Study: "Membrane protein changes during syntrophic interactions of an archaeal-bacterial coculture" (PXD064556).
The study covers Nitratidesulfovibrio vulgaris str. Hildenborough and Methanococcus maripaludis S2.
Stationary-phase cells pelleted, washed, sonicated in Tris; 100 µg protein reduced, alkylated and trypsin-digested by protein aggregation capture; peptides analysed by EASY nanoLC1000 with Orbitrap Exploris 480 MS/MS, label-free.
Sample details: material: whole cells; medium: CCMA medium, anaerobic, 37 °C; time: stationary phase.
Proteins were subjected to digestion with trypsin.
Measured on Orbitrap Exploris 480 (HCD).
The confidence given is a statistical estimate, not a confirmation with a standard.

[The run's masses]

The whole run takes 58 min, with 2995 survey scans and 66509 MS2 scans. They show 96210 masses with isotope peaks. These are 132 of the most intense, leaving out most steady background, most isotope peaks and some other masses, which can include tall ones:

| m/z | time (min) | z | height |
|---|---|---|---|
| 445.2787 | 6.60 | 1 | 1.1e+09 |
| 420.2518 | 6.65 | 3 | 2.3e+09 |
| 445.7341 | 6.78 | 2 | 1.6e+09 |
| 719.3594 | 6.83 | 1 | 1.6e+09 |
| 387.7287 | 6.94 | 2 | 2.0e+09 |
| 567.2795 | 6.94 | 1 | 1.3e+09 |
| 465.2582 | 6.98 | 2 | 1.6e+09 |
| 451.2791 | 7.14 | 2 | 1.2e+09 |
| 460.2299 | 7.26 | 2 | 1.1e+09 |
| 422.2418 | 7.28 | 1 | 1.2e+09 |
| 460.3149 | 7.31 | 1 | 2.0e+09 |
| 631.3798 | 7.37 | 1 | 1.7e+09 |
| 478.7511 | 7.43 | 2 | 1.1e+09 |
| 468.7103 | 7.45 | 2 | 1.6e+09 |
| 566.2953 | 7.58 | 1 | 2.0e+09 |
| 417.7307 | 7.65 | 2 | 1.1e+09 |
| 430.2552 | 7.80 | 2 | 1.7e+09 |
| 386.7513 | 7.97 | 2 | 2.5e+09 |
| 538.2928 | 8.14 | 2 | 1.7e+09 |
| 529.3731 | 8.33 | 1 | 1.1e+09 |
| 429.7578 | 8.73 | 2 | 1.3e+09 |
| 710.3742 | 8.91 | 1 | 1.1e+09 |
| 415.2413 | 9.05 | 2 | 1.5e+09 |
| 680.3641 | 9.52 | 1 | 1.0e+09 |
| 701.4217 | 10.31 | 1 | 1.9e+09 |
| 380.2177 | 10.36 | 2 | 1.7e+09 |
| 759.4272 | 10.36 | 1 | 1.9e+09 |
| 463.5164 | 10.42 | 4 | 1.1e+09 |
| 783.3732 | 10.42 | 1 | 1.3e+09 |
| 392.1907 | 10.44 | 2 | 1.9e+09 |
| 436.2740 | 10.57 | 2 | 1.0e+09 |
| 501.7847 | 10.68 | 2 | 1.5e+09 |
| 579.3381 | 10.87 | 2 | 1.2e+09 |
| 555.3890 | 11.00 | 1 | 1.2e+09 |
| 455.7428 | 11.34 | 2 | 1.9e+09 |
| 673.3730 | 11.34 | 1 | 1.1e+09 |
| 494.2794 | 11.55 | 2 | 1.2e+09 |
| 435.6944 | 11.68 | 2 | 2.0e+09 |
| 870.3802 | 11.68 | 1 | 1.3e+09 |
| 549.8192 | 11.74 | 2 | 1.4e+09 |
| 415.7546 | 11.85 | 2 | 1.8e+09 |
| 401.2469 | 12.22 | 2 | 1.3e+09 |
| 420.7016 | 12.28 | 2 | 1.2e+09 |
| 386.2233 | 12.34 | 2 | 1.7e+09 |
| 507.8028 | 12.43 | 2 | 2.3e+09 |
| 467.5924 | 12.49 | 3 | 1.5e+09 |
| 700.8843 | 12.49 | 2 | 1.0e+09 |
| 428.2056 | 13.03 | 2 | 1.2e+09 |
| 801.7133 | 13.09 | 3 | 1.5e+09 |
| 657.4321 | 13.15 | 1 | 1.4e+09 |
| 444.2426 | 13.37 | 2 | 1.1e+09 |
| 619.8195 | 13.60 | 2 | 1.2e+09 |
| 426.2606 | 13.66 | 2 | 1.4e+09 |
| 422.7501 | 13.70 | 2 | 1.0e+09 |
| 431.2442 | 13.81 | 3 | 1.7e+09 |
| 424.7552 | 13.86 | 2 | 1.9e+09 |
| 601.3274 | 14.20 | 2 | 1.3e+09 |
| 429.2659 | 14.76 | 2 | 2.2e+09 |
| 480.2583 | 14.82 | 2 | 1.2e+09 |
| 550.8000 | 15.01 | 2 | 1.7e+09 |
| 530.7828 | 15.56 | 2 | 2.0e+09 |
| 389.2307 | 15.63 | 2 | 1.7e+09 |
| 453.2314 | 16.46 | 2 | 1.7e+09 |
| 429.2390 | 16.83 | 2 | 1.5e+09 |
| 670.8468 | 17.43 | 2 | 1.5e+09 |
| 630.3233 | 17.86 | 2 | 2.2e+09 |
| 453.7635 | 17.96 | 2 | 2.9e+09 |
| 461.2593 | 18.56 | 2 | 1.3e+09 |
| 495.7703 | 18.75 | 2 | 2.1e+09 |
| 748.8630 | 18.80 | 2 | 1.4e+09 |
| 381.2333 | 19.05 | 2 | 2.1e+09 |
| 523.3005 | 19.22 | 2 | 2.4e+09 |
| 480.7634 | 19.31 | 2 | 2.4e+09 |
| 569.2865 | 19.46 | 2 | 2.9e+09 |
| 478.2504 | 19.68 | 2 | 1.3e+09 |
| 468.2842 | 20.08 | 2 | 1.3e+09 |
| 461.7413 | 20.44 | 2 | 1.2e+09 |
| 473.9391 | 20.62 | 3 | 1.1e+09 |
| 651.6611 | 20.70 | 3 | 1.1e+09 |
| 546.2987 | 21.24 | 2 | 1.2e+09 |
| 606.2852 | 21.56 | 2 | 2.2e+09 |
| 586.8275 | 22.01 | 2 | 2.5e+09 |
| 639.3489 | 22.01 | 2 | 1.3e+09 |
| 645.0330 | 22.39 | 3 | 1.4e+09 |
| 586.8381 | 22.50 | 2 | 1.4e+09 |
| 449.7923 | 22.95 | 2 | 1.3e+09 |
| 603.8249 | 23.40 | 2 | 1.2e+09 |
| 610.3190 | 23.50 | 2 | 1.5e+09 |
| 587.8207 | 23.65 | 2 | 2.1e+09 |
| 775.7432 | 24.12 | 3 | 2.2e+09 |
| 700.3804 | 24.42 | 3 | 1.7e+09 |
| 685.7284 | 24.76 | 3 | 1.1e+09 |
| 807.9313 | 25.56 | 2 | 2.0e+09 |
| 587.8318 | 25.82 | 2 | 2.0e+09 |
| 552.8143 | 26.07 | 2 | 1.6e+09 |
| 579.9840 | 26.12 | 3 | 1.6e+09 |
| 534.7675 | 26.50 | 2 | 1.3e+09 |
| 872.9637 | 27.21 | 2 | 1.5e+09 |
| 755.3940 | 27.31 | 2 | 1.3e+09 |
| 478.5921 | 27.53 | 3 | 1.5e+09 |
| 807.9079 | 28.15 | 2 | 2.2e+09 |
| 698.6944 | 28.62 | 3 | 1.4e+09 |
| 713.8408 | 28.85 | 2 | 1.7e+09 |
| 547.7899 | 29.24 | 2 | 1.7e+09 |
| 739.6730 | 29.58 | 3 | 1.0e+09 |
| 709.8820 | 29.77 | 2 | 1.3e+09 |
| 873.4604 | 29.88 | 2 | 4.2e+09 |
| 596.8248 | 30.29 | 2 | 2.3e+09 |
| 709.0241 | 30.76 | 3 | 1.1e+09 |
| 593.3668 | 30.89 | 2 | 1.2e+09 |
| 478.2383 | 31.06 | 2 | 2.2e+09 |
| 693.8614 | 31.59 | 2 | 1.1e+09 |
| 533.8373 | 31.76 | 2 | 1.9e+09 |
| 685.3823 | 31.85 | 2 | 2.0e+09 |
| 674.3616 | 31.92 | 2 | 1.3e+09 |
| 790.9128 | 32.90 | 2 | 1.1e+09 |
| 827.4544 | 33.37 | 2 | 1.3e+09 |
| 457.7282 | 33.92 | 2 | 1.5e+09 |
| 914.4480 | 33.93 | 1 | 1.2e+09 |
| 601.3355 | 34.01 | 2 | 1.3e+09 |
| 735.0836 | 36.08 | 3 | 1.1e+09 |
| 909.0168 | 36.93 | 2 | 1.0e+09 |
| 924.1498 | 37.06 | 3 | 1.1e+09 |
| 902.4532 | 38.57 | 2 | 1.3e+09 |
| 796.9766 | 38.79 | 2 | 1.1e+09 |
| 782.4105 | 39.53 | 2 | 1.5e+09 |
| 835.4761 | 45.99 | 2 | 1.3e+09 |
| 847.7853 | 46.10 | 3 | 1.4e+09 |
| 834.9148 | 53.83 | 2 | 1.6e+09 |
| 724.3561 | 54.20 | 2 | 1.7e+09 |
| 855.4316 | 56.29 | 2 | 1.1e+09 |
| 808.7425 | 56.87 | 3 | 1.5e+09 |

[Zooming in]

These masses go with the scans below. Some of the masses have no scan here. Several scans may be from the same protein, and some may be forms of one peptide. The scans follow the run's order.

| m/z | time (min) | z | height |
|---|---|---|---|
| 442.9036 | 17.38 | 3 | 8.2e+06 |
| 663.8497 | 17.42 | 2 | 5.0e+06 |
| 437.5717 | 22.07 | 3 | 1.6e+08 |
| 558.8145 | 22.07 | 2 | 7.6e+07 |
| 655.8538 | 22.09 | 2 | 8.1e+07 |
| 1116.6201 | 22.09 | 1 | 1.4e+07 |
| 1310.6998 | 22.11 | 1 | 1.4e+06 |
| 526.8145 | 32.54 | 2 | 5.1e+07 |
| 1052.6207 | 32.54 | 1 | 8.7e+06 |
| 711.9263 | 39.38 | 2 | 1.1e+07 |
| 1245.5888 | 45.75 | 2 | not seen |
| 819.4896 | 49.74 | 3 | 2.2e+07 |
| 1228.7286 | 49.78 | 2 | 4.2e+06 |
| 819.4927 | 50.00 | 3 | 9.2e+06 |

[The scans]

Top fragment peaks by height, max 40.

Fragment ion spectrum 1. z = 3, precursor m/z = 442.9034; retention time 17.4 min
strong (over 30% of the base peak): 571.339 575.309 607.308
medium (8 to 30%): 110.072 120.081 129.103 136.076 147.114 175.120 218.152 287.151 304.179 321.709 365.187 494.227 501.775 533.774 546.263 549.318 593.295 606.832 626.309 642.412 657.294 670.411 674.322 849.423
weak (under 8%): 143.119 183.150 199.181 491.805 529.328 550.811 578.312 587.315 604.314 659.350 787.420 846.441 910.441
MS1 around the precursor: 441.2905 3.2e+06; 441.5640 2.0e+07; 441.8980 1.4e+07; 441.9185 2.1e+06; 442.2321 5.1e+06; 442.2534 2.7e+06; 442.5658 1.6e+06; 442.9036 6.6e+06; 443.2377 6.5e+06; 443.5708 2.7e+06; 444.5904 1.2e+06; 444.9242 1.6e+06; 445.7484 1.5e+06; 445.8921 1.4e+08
Peak identities: 607.31: y10++, 575.31: y10-CH4SO++, 571.34: b5, 533.77: y9++, 657.29: y5, 136.08: Y immonium, 670.41: b6, 129.10: y1-H2O, 501.78: y9-CH4SO++, 593.30: y5-CH4SO, 120.08: F immonium, 494.23: y4, 147.11: y1, 642.41: a6, 546.26: internal-PGVYE, 365.19: y3, 304.18: internal-FR, 218.15: y2, 910.44: y8, 846.44: y8-CH4SO
Proposed peptides:
- LFRPGVYEM[+15.9949]AK (0.99)
From: FG-GAP repeat protein (DVU_3190, Q725K4, Nitratidesulfovibrio vulgaris)

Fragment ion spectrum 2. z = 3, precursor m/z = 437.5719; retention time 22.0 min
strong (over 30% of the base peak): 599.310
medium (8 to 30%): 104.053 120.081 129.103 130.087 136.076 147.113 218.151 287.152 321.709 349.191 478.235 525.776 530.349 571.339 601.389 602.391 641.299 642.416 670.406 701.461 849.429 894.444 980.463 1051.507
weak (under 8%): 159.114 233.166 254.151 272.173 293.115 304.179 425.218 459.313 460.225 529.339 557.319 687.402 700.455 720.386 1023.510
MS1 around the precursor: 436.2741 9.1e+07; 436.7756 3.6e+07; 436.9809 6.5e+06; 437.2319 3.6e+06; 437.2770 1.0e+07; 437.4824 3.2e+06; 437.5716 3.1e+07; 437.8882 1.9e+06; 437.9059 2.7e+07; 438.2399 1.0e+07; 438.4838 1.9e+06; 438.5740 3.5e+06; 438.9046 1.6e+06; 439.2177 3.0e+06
Compared with scan 1, this peptide measures about 15.99 Da lighter. Recurring here: that scan's b5, b6, y1 and y2. Moved by the same mass, divided by the ion's charge: scan 1's y3 to 349.19, y4 to 478.24, y5 to 641.30, y8 to 894.44, y9++ to 525.78.
Peak identities: 599.31: y10++, 571.34: b5, 525.78: y9++, 136.08: Y immonium, 147.11: y1, 641.30: y5, 218.15: y2, 670.41: b6, 349.19: y3, 120.08: F immonium, 129.10: y1-H2O, 478.24: y4, 894.44: y8, 104.05: M immonium, 642.42: a6, 130.09: y1-NH3, 293.12: internal-YE, 233.17: a2, 304.18: internal-FR, 460.23: y4-H2O, 254.15: internal-PGV
Proposed peptides:
- LFRPGVYEMAK (0.99)
From: FG-GAP repeat protein (DVU_3190, Q725K4, Nitratidesulfovibrio vulgaris)

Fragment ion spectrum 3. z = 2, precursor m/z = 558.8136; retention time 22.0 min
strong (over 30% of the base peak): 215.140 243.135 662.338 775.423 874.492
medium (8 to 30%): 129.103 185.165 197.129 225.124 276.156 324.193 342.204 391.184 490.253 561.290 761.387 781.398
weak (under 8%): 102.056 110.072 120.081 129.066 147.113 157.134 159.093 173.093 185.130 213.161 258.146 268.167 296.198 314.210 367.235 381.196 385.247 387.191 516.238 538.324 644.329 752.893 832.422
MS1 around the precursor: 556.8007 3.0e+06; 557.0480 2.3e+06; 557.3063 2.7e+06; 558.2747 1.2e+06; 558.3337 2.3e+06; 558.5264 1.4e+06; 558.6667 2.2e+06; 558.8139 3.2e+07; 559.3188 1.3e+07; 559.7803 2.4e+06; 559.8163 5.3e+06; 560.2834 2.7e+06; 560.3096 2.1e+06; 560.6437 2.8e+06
Peak identities: 662.34: y6, 215.14: a2, 775.42: y7, 874.49: y8, 243.14: b2, 561.29: y5, 391.18: y3, 276.16: y2, 490.25: y4, 185.17: internal-IV-CO, 324.19: b3-H2O, 342.20: b3, 129.10: y1-H2O, 225.12: b2-H2O, 258.15: y2-H2O, 213.16: internal-IV, 147.11: y1, 387.19: internal-TAVD, 173.09: internal-TA, 385.25: internal-VITA, 314.21: a3, 102.06: a1, 644.33: y6-H2O, 538.32: b5-H2O
Proposed peptides:
- EIVITAVDEK (0.99)
From: FG-GAP repeat protein (DVU_3190, Q725K4, Nitratidesulfovibrio vulgaris)

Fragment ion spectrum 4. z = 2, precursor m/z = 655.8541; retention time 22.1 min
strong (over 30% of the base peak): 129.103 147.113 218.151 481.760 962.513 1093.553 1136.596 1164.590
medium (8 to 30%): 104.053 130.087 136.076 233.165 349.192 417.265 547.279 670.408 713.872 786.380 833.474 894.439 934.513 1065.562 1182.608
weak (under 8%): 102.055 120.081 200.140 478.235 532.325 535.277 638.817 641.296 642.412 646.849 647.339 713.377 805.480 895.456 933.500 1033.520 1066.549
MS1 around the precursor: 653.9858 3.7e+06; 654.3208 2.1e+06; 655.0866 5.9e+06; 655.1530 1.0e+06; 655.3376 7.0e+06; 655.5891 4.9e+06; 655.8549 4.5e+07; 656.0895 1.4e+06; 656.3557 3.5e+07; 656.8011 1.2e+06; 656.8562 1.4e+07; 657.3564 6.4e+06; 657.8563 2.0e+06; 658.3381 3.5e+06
Same neutral mass as scan 2, at another charge and at about the same time. The peaks in common include scan 2's b6, y1, y2, y3, y4, y5 and y8.
Peak identities: 962.51: b8, 129.10: y1-H2O, 1093.55: b9, 1164.59: b10, 147.11: y1, 218.15: y2, 481.76: b8++, 1136.60: a10, 894.44: y8, 417.27: b3, 349.19: y3, 104.05: M immonium, 130.09: y1-NH3, 1065.56: a9, 833.47: b7, 670.41: b6, 934.51: a8, 136.08: Y immonium, 233.17: a2, 547.28: b9++, 646.85: p-H2O++, 200.14: y2-H2O, 478.24: y4, 642.41: a6, 102.06: E immonium, 641.30: y5, 120.08: F immonium, 1033.52: y9-NH3, 805.48: a7, 647.34: p-NH3++
Proposed peptides:
- LFRPGVYEMAK (0.99)
From: FG-GAP repeat protein (DVU_3190, Q725K4, Nitratidesulfovibrio vulgaris)

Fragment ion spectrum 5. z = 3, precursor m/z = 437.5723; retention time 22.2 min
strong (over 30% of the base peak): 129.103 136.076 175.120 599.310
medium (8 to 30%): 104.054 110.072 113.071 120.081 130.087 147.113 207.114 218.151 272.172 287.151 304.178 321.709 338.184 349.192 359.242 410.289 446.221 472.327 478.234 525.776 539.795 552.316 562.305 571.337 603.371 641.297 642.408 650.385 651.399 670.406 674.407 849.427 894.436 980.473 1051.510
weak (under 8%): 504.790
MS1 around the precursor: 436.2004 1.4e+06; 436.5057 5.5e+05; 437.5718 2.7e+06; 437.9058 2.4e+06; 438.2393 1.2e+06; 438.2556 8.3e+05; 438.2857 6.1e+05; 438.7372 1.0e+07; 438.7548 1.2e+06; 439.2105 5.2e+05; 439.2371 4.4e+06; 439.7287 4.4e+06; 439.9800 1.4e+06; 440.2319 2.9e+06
The same precursor as scan 2 and at about the same time. The peaks in common include that scan's y1, y2, y3, y4, y5, y8, y9++ and y10++.
Peak identities: 599.31: y10++, 136.08: Y immonium, 129.10: y1-H2O, 147.11: y1, 525.78: y9++, 571.34: b5, 120.08: F immonium, 641.30: y5, 349.19: y3, 218.15: y2, 670.41: b6, 104.05: M immonium, 130.09: y1-NH3, 642.41: a6, 478.23: y4, 894.44: y8, 304.18: internal-FR
Proposed peptides:
- LFRPGVYEMAK (0.99)
From: FG-GAP repeat protein (DVU_3190, Q725K4, Nitratidesulfovibrio vulgaris)

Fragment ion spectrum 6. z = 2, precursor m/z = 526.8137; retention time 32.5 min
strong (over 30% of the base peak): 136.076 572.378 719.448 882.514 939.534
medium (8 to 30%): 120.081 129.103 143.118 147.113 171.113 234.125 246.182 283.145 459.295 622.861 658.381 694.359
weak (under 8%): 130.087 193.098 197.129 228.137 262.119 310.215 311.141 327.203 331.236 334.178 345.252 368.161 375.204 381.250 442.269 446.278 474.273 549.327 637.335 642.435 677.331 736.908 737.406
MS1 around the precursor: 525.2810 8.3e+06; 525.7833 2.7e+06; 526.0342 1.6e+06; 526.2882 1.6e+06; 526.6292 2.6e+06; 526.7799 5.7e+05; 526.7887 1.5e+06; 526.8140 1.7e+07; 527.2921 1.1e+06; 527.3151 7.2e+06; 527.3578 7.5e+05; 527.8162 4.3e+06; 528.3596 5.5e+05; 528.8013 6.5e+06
Peak identities: 939.53: y8, 136.08: Y immonium, 719.45: y6, 572.38: y5, 882.51: y7, 171.11: b2, 459.30: y4, 120.08: F immonium, 147.11: y1, 283.15: internal-YF-CO, 143.12: a2, 129.10: y1-H2O, 246.18: y2, 375.20: internal-FLN, 474.27: internal-FLNV, 368.16: internal-GYF, 334.18: b3, 327.20: internal-LNV, 345.25: y3, 130.09: y1-NH3, 311.14: internal-YF, 442.27: y4-NH3, 228.14: internal-LN
Proposed peptides:
- IGYFLNVVK (0.99)
From: FG-GAP repeat protein (DVU_3190, Q725K4, Nitratidesulfovibrio vulgaris)

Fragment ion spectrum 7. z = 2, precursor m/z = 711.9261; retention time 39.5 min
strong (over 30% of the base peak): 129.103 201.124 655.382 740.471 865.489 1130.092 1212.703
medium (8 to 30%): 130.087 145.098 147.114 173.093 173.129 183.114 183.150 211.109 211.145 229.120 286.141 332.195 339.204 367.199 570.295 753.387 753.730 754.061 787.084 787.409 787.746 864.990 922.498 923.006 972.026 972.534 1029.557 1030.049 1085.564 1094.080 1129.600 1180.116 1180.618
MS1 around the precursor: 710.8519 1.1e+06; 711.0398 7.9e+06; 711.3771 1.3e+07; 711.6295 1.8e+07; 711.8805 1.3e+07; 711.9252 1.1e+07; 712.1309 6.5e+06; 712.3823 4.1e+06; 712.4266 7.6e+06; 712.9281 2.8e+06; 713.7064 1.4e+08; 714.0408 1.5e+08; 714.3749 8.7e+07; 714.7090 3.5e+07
Peak identities: 655.38: y12++, 1212.70: y11, 740.47: y7, 129.10: y1-H2O, 183.15: a2, 211.15: b2, 147.11: y1, 130.09: y1-NH3, 570.30: b5, 332.20: y3
Proposed peptides:
- LPPDFIPVLVGQK (0.99)
From: FG-GAP repeat protein (DVU_3190, Q725K4, Nitratidesulfovibrio vulgaris)

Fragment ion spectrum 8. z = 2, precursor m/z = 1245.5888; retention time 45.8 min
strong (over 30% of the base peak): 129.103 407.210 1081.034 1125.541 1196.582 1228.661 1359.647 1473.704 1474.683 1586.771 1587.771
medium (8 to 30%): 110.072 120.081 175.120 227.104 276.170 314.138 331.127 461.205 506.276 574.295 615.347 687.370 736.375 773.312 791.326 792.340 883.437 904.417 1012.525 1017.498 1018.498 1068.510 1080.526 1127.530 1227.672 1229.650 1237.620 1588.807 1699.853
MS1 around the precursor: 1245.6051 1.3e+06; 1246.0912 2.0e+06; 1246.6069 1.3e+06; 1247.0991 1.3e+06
Peak identities: 1125.54: y10, 1196.58: y11, 1473.70: y13, 1587.77: y14 isotope, 1586.77: y14, 1359.65: y12, 1081.03: y19++ isotope, 407.21: y3, 574.30: internal-PESFI, 791.33: b7, 904.42: b8, 736.38: y6, 175.12: y1, 1068.51: y9, 506.28: y4, 227.10: internal-EP, 883.44: y7, 314.14: internal-PES, 1699.85: y15, 276.17: y2, 1080.53: y19++, 461.21: internal-PESF, 331.13: b3, 1018.50: b9 isotope, 773.31: b7-H2O, 120.08: F immonium, 1017.50: b9
Proposed peptides:
- SNEPESFILNYAGGQFTEVMTR (0.99)
From: FG-GAP repeat protein (DVU_3190, Q725K4, Nitratidesulfovibrio vulgaris)

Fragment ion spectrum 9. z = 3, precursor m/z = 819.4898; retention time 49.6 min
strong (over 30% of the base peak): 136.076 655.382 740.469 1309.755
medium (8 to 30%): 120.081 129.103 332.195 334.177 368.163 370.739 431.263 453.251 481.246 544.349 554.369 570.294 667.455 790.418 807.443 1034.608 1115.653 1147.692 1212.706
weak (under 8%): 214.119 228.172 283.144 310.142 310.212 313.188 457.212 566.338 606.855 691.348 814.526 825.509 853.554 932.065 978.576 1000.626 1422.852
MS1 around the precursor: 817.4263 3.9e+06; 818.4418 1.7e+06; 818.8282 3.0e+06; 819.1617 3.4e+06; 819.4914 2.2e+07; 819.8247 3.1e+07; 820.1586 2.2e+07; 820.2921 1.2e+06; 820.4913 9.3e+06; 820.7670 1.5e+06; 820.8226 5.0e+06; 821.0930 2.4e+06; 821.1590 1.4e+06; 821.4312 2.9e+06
Relative to scan 7, the neutral mass is about 1033.61 Da heavier. Shared peaks include scan 7's y3, y7, y11 and y12++.
Peak identities: 740.47: y7, 655.38: y12++, 1309.76: y12, 136.08: Y immonium, 1212.71: y11, 334.18: b3, 1147.69: b10, 370.74: y7++, 129.10: y1-H2O, 481.25: b4, 332.20: y3, 544.35: y5, 120.08: F immonium, 1115.65: y10, 453.25: a4, 368.16: internal-GYF, 570.29: internal-PPDFI, 1034.61: b9, 431.26: y4, 790.42: b7-NH3, 807.44: b7, 1000.63: y9, 310.21: internal-IPV, 313.19: internal-NVV, 310.14: internal-PPD, 1422.85: y13, 853.55: y8, 214.12: internal-NV, 825.51: y15++, 228.17: internal-VK, 932.07: y17++, 691.35: b6-NH3, 457.21: internal-PPDF, 606.86: y11++
Proposed peptides:
- IGYFLNVVKLPPDFIPVLVGQK (0.99)
From: FG-GAP repeat protein (DVU_3190, Q725K4, Nitratidesulfovibrio vulgaris)

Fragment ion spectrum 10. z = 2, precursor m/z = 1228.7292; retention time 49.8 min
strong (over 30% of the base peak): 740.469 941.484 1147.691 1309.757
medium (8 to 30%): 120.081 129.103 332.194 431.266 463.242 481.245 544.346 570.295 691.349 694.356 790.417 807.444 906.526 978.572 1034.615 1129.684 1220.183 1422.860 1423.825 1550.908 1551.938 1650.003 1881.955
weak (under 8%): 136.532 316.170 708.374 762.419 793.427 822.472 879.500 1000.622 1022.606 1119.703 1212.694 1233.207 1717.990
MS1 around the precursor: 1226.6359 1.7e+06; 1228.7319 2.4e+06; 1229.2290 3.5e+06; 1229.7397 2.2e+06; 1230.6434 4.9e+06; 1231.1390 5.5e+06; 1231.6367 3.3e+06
The same neutral mass as scan 9, at another charge and at about the same time. Shared peaks include scan 9's b10, y3, y4, y5, y7, y9, y11 and y12.
Peak identities: 1309.76: y12, 1147.69: b10, 740.47: y7, 332.19: y3, 807.44: b7, 1034.62: b9, 790.42: b7-NH3, 431.27: y4, 129.10: y1-H2O, 1129.68: b10-H2O, 481.25: b4, 544.35: y5, 691.35: b6-NH3, 570.30: internal-PPDFI, 1650.00: y15, 120.08: F immonium, 1119.70: a10, 1000.62: y9, 1212.69: y11, 708.37: b6, 316.17: b3-H2O
Proposed peptides:
- IGYFLNVVKLPPDFIPVLVGQK (0.99)
From: FG-GAP repeat protein (DVU_3190, Q725K4, Nitratidesulfovibrio vulgaris)

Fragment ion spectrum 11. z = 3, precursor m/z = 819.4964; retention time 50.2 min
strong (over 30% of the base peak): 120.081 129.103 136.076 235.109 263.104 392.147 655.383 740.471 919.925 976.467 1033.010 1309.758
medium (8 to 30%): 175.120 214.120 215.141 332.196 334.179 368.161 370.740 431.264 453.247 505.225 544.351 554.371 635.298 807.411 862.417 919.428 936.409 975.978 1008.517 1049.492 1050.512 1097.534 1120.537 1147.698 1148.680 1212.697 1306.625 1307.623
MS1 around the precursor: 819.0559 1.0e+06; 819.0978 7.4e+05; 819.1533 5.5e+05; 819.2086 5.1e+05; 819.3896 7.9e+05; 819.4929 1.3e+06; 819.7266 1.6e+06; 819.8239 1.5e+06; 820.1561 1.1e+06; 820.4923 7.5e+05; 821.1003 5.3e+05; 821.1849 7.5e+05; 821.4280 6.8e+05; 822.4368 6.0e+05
Same precursor as scan 9. Shared peaks include scan 9's y3, y4, y5, y7, y7++, y11, y12 and y12++.
Peak identities: 740.47: y7, 655.38: y12++, 235.11: internal-DF-CO, 1309.76: y12, 136.08: Y immonium, 129.10: y1-H2O, 263.10: internal-DF, 120.08: F immonium, 334.18: b3, 1212.70: y11, 1147.70: b10, 370.74: y7++, 214.12: internal-NV, 544.35: y5, 368.16: internal-GYF, 431.26: y4, 332.20: y3
Proposed peptides:
- IGYFLNVVKLPPDFIPVLVGQK (0.90)
From: FG-GAP repeat protein (DVU_3190, Q725K4, Nitratidesulfovibrio vulgaris)

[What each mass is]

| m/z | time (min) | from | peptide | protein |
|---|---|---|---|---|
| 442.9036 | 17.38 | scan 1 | LFRPGVYEM[+15.9949]AK | FG-GAP repeat protein (Q725K4) |
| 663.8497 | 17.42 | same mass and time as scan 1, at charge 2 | LFRPGVYEM[+15.9949]AK | FG-GAP repeat protein (Q725K4) |
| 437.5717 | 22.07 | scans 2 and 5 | LFRPGVYEMAK | FG-GAP repeat protein (Q725K4) |
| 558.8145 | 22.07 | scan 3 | EIVITAVDEK | FG-GAP repeat protein (Q725K4) |
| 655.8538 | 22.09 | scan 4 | LFRPGVYEMAK | FG-GAP repeat protein (Q725K4) |
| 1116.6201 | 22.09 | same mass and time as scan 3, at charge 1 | EIVITAVDEK | FG-GAP repeat protein (Q725K4) |
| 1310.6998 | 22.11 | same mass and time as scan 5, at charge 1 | LFRPGVYEMAK | FG-GAP repeat protein (Q725K4) |
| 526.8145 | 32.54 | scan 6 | IGYFLNVVK | FG-GAP repeat protein (Q725K4) |
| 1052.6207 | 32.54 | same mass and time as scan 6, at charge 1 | IGYFLNVVK | FG-GAP repeat protein (Q725K4) |
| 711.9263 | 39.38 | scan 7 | LPPDFIPVLVGQK | FG-GAP repeat protein (Q725K4) |
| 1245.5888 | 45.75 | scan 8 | SNEPESFILNYAGGQFTEVMTR | FG-GAP repeat protein (Q725K4) |
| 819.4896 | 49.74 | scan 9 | IGYFLNVVKLPPDFIPVLVGQK | FG-GAP repeat protein (Q725K4) |
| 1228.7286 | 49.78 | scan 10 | IGYFLNVVKLPPDFIPVLVGQK | FG-GAP repeat protein (Q725K4) |
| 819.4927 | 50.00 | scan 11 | IGYFLNVVKLPPDFIPVLVGQK | FG-GAP repeat protein (Q725K4) |

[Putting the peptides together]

- Scans 1, 2, 3, 4, 5, 6, 7, 8, 9, 10 and 11: 6 peptides of FG-GAP repeat protein (DVU_3190, Q725K4, Nitratidesulfovibrio vulgaris). These scans cover residues 272-325 and 331-341 of its 555 residues.